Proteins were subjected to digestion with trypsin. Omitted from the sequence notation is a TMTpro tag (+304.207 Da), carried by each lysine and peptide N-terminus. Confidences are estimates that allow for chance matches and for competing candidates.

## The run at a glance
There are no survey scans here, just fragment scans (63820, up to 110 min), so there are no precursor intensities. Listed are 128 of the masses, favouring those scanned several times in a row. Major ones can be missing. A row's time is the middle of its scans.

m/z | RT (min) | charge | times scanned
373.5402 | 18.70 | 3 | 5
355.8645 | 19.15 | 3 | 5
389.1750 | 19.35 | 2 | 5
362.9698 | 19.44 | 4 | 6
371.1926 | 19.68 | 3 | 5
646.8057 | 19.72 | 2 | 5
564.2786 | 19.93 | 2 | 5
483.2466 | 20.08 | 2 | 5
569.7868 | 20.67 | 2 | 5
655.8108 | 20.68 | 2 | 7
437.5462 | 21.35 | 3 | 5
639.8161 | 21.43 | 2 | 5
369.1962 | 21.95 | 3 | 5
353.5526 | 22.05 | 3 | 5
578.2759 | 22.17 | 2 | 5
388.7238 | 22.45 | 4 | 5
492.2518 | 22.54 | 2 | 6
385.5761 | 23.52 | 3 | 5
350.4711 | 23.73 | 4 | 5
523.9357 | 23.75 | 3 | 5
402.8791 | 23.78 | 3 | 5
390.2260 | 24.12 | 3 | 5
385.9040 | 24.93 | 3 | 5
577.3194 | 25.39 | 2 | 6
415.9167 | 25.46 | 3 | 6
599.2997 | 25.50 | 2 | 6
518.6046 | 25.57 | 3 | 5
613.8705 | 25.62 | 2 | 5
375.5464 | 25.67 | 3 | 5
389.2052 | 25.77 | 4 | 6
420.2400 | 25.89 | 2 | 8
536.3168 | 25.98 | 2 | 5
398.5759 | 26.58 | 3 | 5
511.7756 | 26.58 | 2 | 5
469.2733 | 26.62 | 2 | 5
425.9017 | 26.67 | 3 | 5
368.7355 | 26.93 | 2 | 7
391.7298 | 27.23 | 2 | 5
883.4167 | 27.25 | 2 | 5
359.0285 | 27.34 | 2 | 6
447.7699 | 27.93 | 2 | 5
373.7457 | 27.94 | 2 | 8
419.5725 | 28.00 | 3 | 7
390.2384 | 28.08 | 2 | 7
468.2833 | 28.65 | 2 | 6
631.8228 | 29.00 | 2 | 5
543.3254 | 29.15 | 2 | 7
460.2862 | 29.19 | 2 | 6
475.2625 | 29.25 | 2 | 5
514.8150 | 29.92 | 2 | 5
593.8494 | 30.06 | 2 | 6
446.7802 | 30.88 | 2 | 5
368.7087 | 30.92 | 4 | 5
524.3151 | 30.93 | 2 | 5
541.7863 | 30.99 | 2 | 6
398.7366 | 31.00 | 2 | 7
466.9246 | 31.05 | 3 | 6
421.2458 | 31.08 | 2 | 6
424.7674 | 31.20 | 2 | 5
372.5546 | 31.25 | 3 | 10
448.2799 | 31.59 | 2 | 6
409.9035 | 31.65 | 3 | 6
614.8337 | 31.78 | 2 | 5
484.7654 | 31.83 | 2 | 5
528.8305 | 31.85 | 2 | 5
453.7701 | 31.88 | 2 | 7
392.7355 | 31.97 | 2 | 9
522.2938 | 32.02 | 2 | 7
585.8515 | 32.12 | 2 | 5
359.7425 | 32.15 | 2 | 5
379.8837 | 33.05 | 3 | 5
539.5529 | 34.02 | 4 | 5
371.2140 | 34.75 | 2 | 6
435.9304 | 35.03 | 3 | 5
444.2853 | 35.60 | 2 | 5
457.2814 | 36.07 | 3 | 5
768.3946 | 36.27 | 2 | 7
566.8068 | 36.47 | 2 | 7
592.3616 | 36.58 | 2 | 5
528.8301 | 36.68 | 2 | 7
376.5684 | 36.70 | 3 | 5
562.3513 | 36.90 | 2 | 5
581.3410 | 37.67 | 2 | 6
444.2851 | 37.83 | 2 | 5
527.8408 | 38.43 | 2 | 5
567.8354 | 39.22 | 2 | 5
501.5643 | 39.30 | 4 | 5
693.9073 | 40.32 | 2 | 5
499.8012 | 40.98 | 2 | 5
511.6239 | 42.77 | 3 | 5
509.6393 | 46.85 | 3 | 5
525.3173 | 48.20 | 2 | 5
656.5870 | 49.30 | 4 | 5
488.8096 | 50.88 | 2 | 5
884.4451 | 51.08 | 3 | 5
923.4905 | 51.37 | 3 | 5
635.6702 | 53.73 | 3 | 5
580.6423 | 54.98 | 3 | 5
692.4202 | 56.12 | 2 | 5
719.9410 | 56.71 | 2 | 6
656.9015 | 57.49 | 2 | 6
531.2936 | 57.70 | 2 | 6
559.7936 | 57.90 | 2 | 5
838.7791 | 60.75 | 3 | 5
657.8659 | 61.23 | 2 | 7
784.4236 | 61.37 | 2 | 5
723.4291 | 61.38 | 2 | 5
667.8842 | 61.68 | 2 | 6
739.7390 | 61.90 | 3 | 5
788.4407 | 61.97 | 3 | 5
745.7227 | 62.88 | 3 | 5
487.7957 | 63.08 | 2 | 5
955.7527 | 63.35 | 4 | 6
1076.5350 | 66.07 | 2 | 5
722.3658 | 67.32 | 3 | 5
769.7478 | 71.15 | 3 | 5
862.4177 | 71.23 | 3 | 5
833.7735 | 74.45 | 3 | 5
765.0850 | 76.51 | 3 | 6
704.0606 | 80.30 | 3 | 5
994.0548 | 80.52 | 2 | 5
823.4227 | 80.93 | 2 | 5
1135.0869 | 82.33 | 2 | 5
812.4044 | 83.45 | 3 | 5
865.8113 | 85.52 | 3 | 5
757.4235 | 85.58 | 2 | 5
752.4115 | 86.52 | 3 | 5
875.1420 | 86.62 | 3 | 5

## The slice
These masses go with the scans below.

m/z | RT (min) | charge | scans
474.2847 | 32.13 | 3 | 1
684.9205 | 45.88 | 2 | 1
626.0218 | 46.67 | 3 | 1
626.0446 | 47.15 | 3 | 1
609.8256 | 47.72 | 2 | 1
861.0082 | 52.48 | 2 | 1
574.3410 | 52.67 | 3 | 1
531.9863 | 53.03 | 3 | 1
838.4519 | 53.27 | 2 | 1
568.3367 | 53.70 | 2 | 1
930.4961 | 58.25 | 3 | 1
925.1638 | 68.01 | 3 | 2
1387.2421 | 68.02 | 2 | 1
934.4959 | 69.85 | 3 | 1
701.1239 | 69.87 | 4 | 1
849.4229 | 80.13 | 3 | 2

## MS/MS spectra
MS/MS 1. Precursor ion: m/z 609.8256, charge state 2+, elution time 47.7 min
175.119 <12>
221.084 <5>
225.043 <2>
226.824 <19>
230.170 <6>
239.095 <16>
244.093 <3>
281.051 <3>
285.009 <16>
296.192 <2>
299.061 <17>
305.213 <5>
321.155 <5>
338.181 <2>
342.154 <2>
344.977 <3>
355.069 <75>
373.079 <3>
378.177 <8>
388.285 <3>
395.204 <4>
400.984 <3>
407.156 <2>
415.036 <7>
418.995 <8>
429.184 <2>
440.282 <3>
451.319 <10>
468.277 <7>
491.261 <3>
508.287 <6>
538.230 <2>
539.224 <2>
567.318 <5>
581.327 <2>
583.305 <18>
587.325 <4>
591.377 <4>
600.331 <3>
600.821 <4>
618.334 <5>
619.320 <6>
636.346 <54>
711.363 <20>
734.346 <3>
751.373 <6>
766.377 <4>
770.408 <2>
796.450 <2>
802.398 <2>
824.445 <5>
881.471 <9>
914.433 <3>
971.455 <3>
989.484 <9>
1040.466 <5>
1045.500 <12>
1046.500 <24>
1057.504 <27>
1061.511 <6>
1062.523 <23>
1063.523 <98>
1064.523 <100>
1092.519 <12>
Ion assignments: y1 +R at 175.119, y2 +Y at 338.181, y3 +G at 395.204, y4 +I at 508.287, y5 +Q at 636.346, y6 +D at 751.373, b1 +Y at 468.277, b2 +D at 583.305, b3 +Q at 711.363, b4 +I at 824.445, b5 +G at 881.471, y2-NH3 at 321.155, y3-NH3 at 378.177, y4-NH3 at 491.261, y5-NH3 at 619.320, y6-NH3 at 734.346, a1 at 440.282, a4 at 796.450, precursor-H2O++ at 600.821, tag ion at 305.213
Peptide: YDQIGYR
ID confidence: 0.70
Lower-ranked matches: YDQLGYR 0.30
Leucine and isoleucine cannot be told apart here.

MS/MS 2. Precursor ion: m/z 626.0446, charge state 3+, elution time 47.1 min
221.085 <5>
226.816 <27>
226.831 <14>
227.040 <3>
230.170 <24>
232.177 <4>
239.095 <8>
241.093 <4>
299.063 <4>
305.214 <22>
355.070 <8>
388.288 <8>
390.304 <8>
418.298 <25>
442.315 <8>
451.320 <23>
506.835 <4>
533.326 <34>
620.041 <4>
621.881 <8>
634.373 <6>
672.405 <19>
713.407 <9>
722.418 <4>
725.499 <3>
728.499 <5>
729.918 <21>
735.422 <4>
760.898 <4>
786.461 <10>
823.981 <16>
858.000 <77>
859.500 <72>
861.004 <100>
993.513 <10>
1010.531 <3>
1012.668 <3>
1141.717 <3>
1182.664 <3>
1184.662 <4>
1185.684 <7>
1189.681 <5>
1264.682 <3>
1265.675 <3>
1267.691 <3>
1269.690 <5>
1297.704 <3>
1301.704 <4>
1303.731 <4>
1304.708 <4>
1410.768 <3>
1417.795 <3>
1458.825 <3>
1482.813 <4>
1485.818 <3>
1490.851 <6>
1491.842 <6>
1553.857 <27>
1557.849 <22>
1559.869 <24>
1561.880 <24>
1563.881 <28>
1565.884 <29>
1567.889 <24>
Ion assignments: y1 +K at 451.320, y2++ +K at 442.315, y3 +E at 1012.668, y3++ at 506.835, y4 +E at 1141.717, y5++ +T at 621.881, y6++ +T at 672.405, y7 +D at 1458.825, y7++ at 729.918, b1 +I at 418.298, b2 +D at 533.326, b3 +T at 634.373, b4 +T at 735.422, b6 +EE at 993.513, b7++ +K at 713.407, a1 at 390.304, precursor-H2O+++ at 620.041, tag ion at 305.214
Peptide: IDTTEEKK
ID confidence: 0.99
Lower-ranked matches: none in contention

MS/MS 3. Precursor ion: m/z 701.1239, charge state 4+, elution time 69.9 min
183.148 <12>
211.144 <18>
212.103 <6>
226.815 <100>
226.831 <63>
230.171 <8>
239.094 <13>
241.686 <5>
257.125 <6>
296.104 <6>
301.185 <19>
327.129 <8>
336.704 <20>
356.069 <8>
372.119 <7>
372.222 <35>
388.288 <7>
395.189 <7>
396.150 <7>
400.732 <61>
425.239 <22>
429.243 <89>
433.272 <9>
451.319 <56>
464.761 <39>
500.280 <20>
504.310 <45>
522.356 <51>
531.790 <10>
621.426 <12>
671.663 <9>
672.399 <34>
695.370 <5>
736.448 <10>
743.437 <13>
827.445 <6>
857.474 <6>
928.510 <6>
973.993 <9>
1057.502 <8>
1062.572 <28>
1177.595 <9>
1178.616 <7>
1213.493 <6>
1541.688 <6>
Ion assignments: y1 +K at 451.319, y2 +A at 522.356, y3 +V at 621.426, y4 +S[+27.9949] at 736.448, y7 +PND at 1062.572, y7++ at 531.790, y8 +D at 1177.595, y10++ +LV at 695.370, b2 +GA at 433.272, b3 +A at 504.310, b5 +PA at 672.399, b6 +A at 743.437, b8 +GG at 857.474, b9 +A at 928.510, int AAGG at 257.125, int DPN at 327.129, int PLVD at 425.239
Peptide: GAAPAAGGAAAGGMPLVDPNDS[+27.9949]VAK
ID confidence: 0.90
Lower-ranked matches: none in contention

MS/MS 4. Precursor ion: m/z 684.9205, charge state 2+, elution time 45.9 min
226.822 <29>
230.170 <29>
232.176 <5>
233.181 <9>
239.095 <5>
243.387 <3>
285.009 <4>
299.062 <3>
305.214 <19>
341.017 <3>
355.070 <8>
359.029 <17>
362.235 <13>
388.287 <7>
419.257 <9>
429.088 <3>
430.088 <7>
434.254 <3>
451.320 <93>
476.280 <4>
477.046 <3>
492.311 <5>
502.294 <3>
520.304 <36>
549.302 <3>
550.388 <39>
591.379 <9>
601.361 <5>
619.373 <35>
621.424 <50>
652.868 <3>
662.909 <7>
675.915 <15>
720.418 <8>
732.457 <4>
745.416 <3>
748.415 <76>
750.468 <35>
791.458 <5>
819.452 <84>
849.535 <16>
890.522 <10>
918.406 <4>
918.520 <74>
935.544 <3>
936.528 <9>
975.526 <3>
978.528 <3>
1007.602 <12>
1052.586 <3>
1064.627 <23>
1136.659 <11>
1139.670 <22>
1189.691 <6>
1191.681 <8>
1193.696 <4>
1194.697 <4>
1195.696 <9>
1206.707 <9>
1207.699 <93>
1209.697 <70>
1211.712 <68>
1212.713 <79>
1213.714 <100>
Ion assignments: y1 +K at 451.320, y2 +V at 550.388, y3 +A at 621.424, y4 +E at 750.468, y5 +V at 849.535, y7 +GT at 1007.602, b1 +G at 362.235, b2 +G at 419.257, b3 +T at 520.304, b4 +V at 619.373, b5 +E at 748.415, b6 +A at 819.452, b7 +V at 918.520, y4-H2O at 732.457, b3-H2O at 502.294, b4-H2O at 601.361, a3 at 492.311, a4 at 591.379, a5 at 720.418, a6 at 791.458, a7 at 890.522, precursor-H2O++ at 675.915, tag ion at 305.214
Peptide: GGTVEAVK
ID confidence: 0.99
Lower-ranked matches: none in contention

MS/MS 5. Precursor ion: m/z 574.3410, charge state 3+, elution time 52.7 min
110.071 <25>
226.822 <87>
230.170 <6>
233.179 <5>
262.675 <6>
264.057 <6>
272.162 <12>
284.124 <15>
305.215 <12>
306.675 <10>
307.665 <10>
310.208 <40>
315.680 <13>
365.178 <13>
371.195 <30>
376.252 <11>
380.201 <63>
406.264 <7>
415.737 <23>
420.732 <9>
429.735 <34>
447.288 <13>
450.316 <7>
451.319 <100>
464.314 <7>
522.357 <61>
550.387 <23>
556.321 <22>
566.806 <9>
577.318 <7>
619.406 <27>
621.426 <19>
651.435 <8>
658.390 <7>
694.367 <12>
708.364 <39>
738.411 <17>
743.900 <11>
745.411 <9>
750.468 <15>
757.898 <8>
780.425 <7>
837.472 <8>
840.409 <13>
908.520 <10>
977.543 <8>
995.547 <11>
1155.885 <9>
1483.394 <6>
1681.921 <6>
Ion assignments: y1 +K at 451.319, y2 +V at 550.387, y3 +A at 621.426, y4 +E at 750.468, b1 +T at 406.264, b2++ +H at 272.162, b3++ +S at 315.680, b4++ +E at 380.201, b5++ +V at 429.735, b3-H2O++ at 306.675, b4-H2O++ at 371.195, b5-H2O++ at 420.732, immonium H at 110.071, tag ion at 305.215
Peptide: THSEVLEAVK
ID confidence: 0.99
Lower-ranked matches: none in contention

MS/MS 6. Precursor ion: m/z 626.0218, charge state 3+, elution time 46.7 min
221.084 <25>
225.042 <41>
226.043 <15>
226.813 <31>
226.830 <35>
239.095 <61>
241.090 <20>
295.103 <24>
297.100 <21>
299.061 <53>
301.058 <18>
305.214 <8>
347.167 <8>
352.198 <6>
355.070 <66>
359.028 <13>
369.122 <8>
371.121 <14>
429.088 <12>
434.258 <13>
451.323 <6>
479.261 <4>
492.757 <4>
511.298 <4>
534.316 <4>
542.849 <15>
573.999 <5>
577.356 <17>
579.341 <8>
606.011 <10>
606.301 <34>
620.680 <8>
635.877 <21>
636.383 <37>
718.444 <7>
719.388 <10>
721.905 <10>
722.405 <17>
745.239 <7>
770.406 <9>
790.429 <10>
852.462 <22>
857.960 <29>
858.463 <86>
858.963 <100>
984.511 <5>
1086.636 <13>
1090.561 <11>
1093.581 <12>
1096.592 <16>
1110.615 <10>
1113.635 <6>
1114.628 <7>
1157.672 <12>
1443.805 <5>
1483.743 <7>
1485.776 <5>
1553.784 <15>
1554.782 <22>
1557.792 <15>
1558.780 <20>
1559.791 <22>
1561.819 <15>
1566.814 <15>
Ion assignments: y3 +GDR at 347.167, y7 at 1086.636, y8 +A at 1157.672, y8++ at 579.341, y9++ +I at 635.877, y11++ +GD at 721.905, b1 +E at 434.258, b3 +GD at 606.301, b4 +I at 719.388, b5 +A at 790.429, b7 +GH at 984.511, b7++ at 492.757, tag ion at 305.214, y11++ isotope at 722.405
Peptide: EGDIAGHLKGDR
ID confidence: 0.90
Lower-ranked matches: none in contention

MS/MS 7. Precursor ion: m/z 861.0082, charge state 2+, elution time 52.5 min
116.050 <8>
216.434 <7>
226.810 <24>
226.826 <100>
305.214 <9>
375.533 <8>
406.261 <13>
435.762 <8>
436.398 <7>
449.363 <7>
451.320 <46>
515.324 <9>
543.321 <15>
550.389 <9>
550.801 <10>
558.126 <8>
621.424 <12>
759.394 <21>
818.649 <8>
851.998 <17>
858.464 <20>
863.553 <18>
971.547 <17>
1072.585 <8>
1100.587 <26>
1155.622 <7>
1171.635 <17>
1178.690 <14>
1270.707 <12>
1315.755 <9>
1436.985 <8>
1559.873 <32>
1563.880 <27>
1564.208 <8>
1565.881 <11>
The same neutral mass as scan 5, at another charge and at about the same time. Recurring here: that scan's b1, y1, y2 and y3.
Ion assignments: y1 +K at 451.320, y2 +V at 550.389, y3 +A at 621.424, y5 +LE at 863.553, y8 +SEV at 1178.690, y9 +H at 1315.755, b1 +T at 406.261, b2 +H at 543.321, b4 +SE at 759.394, b5 +V at 858.464, b6 +L at 971.547, b7 +E at 1100.587, b7++ at 550.801, b8 +A at 1171.635, b9 +V at 1270.707, a2 at 515.324, precursor-H2O++ at 851.998, tag ion at 305.214
Peptide: THSEVLEAVK
ID confidence: 0.99
Lower-ranked matches: none in contention

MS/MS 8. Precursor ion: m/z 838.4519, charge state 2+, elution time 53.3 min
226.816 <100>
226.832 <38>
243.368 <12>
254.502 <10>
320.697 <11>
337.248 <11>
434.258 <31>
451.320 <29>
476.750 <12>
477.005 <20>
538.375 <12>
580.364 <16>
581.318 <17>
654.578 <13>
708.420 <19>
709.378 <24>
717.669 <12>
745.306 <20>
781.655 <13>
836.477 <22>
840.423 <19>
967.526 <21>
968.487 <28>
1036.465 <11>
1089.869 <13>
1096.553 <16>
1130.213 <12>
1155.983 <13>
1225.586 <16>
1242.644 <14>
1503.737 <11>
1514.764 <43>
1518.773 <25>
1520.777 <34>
Ion assignments: y1 +K at 451.320, y2 +E at 580.364, y3 +Q at 708.420, y4 +Q at 836.477, y5 +M at 967.526, y7 +FQ at 1242.644, b1 +E at 434.258, b2 +F at 581.318, b3 +Q at 709.378, b4 +M at 840.423, b5 +Q at 968.487, b6 +Q at 1096.553, b7 +E at 1225.586
Peptide: EFQMQQEK
ID confidence: 0.99
Lower-ranked matches: none in contention

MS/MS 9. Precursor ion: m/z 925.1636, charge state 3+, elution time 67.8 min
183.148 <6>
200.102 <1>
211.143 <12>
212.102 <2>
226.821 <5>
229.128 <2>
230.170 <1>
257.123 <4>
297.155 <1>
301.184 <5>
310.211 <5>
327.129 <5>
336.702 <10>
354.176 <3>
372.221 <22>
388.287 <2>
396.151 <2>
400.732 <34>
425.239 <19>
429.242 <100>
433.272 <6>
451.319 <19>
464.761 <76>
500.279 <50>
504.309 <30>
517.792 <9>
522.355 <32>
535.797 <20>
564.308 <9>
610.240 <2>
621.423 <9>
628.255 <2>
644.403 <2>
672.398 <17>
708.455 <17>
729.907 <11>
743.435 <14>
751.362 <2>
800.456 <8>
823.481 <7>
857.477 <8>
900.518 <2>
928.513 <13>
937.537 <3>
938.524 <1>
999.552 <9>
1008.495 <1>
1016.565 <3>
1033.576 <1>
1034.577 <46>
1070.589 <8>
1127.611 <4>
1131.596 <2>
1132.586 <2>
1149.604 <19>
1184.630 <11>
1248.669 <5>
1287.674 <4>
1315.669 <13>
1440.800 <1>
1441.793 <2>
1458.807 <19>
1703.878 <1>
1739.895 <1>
Relative to scan 3, the neutral mass is about 28.00 Da lighter. Shared peaks include scan 3's b3, b5, b6, b8, b9, y1, y2 and y3. Moved by the same mass, divided by the ion's charge: scan 3's y4 to 708.455, y7 to 1034.577, y7++ to 517.792, y8 to 1149.604.
Ion assignments: y1 +K at 451.319, y2 +A at 522.355, y3 +V at 621.423, y4 +S at 708.455, y5 +D at 823.481, y7 +PN at 1034.577, y7++ at 517.792, y8 +D at 1149.604, y9 +V at 1248.669, y11 +PL at 1458.807, y11++ at 729.907, y14 +GGM at 1703.878, b2 +GA at 433.272, b3 +A at 504.309, b5 +PA at 672.398, b6 +A at 743.435, b7 +G at 800.456, b8 +G at 857.477, b9 +A at 928.513, b10 +A at 999.552, b11 +A at 1070.589, b12 +G at 1127.611, b13 +G at 1184.630, b14 +M at 1315.669, b18 at 1739.895, y7-H2O at 1016.565, y8-H2O at 1131.596, y8-NH3 at 1132.586, y11-H2O at 1440.800, y11-NH3 at 1441.793, a5 at 644.403, a9 at 900.518, a14 at 1287.674, int PL-CO at 183.148, int AAG at 200.102, int PL at 211.143, int PN at 212.102, int AAGG at 257.123, int PAAG at 297.155, int PLV at 310.211, int DPN at 327.129, int PAAGG at 354.176, int PLVD at 425.239
Peptide: GAAPAAGGAAAGGMPLVDPNDSVAK
ID confidence: 0.99
Lower-ranked matches: none in contention

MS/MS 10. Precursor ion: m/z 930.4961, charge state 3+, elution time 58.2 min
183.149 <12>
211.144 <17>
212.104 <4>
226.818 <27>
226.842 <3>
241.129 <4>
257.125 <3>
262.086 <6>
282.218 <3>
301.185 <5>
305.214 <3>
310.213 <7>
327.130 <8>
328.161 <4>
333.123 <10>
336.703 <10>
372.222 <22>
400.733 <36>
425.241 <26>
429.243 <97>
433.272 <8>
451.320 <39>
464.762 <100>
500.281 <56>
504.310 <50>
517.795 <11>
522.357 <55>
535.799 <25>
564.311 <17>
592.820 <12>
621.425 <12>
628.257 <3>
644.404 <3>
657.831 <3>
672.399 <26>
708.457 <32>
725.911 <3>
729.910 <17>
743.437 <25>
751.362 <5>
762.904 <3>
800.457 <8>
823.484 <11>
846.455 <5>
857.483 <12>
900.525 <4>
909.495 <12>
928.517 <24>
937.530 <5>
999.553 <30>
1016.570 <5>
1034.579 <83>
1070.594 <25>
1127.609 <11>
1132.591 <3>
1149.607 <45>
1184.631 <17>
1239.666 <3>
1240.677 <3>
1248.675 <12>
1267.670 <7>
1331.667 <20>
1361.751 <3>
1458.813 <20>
Relative to scan 9, this peptide measures about 16.00 Da heavier. Shared peaks include scan 9's y4, y5, y7, y7++, y8, y9, y11 and y11++. Shifted by that mass: scan 9's b14 to 1331.667.
Ion assignments: y1 +K at 451.320, y2 +A at 522.357, y3 +V at 621.425, y4 +S at 708.457, y5 +D at 823.484, y6 +N at 937.530, y7 +P at 1034.579, y7++ at 517.795, y8 +D at 1149.607, y9 +V at 1248.675, y10 +L at 1361.751, y11 +P at 1458.813, y11++ at 729.910, b2 +GA at 433.272, b3 +A at 504.310, b5 +PA at 672.399, b6 +A at 743.437, b7 +G at 800.457, b8 +G at 857.483, b9 +A at 928.517, b10 +A at 999.553, b11 +A at 1070.594, b12 +G at 1127.609, b13 +G at 1184.631, b14 +M[+15.9949] at 1331.667, y7-H2O at 1016.570, b14-CH4SO at 1267.670, a5 at 644.404, a9 at 900.525, int PL-CO at 183.149, int PL at 211.144, int PN at 212.104, int AAGG at 257.125, int GGM[+15.9949] at 262.086, int PLV at 310.213, int DPN at 327.130, int AGGM[+15.9949] at 333.123, int PLVD at 425.241, tag ion at 305.214
Peptide: GAAPAAGGAAAGGM[+15.9949]PLVDPNDSVAK
ID confidence: 0.99
Lower-ranked matches: none in contention

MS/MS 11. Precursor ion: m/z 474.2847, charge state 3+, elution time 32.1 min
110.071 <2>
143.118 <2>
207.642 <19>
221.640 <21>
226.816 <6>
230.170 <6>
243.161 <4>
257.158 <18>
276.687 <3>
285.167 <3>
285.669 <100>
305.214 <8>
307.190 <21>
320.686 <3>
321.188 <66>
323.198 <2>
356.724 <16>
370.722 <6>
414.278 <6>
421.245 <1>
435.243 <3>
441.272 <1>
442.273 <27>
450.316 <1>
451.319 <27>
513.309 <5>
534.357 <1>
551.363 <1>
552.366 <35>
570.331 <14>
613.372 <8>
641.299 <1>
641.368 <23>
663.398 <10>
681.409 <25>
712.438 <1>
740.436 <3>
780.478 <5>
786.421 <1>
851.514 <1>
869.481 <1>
Ion assignments: y1 +K at 451.319, y2 +T at 552.366, y2++ at 276.687, y3 +E at 681.409, y4 +V at 780.478, y5 +A at 851.514, b1 +H at 442.273, b1++ at 221.640, b2 +A at 513.309, b2++ at 257.158, b3 +G at 570.331, b3++ at 285.669, b4 +A at 641.368, b4++ at 321.188, b5 +V at 740.436, b5++ at 370.722, b6 +E at 869.481, b6++ at 435.243, y2-H2O at 534.357, y3-H2O at 663.398, a1 at 414.278, a4 at 613.372, a5 at 712.438, immonium H at 110.071, tag ion at 305.214
Peptide: HAGAVETK
ID confidence: 0.99
Lower-ranked matches: none in contention

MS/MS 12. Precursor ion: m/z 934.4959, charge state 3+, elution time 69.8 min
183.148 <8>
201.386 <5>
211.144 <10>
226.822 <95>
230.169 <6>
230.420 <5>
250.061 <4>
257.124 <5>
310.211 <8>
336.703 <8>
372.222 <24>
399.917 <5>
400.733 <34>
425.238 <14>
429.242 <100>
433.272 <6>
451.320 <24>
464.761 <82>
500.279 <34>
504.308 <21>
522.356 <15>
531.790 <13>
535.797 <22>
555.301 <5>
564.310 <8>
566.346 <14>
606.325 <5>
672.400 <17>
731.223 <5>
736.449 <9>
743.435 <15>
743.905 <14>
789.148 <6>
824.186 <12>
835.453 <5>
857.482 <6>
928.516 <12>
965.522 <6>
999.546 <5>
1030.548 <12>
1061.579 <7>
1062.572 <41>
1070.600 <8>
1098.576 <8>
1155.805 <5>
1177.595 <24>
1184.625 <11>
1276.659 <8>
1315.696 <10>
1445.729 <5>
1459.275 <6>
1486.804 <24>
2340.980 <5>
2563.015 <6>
Same neutral mass as scan 3, at another charge and at about the same time. Recurring here: that scan's b8, b9, y1, y2, y4, y7, y7++ and y8.
Ion assignments: y1 +K at 451.320, y2 +A at 522.356, y4 +S[+27.9949]V at 736.449, y6 +ND at 965.522, y7 +P at 1062.572, y7++ at 531.790, y8 +D at 1177.595, y9 +V at 1276.659, y11 +PL at 1486.804, y11++ at 743.905, b2 +GA at 433.272, b3 +A at 504.308, b5 +PA at 672.400, b6 +A at 743.435, b8 +GG at 857.482, b9 +A at 928.516, b10 +A at 999.546, b11 +A at 1070.600, b13 +GG at 1184.625, int AAGG at 257.124, int PLV at 310.211, int PLVD at 425.238
Peptide: GAAPAAGGAAAGGMPLVDPNDS[+27.9949]VAK
ID confidence: 0.90
Lower-ranked matches: none in contention

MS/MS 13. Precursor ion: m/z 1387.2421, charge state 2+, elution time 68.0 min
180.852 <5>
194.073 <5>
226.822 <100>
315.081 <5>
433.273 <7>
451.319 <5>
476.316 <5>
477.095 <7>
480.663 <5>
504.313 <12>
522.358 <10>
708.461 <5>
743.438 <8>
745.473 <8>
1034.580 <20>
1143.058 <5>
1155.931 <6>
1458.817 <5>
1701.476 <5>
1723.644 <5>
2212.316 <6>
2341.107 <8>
Same neutral mass as scan 9, in a different charge state and at about the same time. Recurring here: that scan's b2, b3, b6, y1, y2, y4, y7 and y11.
Ion assignments: y1 +K at 451.319, y2 +A at 522.358, y4 +SV at 708.461, y7 +PND at 1034.580, y11 at 1458.817, b2 +GA at 433.273, b3 +A at 504.313, b6 +PAA at 743.438, a3 at 476.316
Peptide: GAAPAAGGAAAGGMPLVDPNDSVAK
ID confidence: 0.90
Lower-ranked matches: none in contention

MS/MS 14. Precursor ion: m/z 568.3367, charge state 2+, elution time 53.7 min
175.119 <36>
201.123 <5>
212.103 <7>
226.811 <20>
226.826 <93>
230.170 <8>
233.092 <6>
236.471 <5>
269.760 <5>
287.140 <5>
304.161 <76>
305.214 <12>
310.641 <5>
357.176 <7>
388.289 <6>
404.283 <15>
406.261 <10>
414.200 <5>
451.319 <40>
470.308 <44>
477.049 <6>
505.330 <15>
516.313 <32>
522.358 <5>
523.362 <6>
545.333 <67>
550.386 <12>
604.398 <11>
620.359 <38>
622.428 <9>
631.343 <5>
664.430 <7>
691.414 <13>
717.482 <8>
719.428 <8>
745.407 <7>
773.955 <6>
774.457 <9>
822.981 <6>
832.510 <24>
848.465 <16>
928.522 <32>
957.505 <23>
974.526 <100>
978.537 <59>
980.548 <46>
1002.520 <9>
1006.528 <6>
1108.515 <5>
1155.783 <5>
Ion assignments: y1 +R at 175.119, y2 +E at 304.161, y5 +VLD at 631.343, b1 +V at 404.283, b2 +T at 505.330, b3 +V at 604.398, b4 +L at 717.482, b5 +D at 832.510, tag ion at 305.214
Peptide: VTVLDER
ID confidence: 0.90
Lower-ranked matches: none in contention

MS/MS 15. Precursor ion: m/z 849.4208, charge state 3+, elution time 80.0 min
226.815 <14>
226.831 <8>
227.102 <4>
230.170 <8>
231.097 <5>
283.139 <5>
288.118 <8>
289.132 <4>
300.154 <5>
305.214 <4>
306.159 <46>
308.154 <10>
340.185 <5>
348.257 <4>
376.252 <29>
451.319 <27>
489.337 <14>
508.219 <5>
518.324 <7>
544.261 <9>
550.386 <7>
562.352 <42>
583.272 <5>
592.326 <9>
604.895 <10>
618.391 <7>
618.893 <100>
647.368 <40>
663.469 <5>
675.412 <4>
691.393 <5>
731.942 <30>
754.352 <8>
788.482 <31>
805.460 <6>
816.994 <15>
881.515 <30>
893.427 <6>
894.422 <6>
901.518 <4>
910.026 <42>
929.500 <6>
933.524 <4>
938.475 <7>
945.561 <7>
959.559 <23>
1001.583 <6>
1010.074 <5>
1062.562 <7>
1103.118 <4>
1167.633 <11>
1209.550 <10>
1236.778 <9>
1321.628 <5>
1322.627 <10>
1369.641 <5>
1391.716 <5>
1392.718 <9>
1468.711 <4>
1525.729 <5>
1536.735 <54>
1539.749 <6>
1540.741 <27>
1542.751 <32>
Ion assignments: y4 at 508.219, y6 +FV at 754.352, y8 +AI at 938.475, y12 at 1369.641, b2 +NV at 518.324, b3 +E at 647.368, b6 +PGQ at 929.500, b10 at 1392.718, tag ion at 305.214
Peptide: NVEPGQTFTNTDAIFVMSDR
ID confidence: 0.90
Lower-ranked matches: none in contention

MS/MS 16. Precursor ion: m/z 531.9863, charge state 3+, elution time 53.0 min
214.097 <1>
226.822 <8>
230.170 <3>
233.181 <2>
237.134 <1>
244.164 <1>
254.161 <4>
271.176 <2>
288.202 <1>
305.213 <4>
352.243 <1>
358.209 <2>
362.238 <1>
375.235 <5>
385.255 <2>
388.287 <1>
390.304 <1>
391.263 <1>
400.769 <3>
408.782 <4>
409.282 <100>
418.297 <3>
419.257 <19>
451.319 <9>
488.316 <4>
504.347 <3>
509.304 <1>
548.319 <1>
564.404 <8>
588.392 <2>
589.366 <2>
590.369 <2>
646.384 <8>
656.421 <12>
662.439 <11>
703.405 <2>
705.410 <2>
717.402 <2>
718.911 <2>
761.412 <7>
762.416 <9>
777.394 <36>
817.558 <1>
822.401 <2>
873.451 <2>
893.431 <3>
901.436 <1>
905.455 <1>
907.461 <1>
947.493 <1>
Ion assignments: y1 +K at 451.319, y2 +L at 564.404, y4 +PR at 817.558, y4++ at 409.282, b1 +L at 418.297, b4 +DED at 777.394, y3-NH3++ at 352.243, y4-NH3++ at 400.769, a1 at 390.304, int PR at 254.161, tag ion at 305.213
Peptide: LDEDPRLK
ID confidence: 0.85
Lower-ranked matches: none in contention

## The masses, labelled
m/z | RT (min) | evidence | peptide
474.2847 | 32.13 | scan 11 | HAGAVETK
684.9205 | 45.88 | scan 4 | GGTVEAVK
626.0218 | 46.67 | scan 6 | EGDIAGHLKGDR
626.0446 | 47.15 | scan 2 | IDTTEEKK
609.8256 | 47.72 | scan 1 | YDQIGYR (I or L uncertain)
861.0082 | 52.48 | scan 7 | THSEVLEAVK
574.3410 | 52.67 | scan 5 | THSEVLEAVK
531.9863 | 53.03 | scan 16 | LDEDPRLK
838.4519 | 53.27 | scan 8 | EFQMQQEK
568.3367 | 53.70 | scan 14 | VTVLDER
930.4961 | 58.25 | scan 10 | GAAPAAGGAAAGGM[+15.9949]PLVDPNDSVAK
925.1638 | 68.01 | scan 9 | GAAPAAGGAAAGGMPLVDPNDSVAK
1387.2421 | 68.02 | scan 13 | GAAPAAGGAAAGGMPLVDPNDSVAK
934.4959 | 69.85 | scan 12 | GAAPAAGGAAAGGMPLVDPNDS[+27.9949]VAK
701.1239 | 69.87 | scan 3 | GAAPAAGGAAAGGMPLVDPNDS[+27.9949]VAK
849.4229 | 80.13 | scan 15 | NVEPGQTFTNTDAIFVMSDR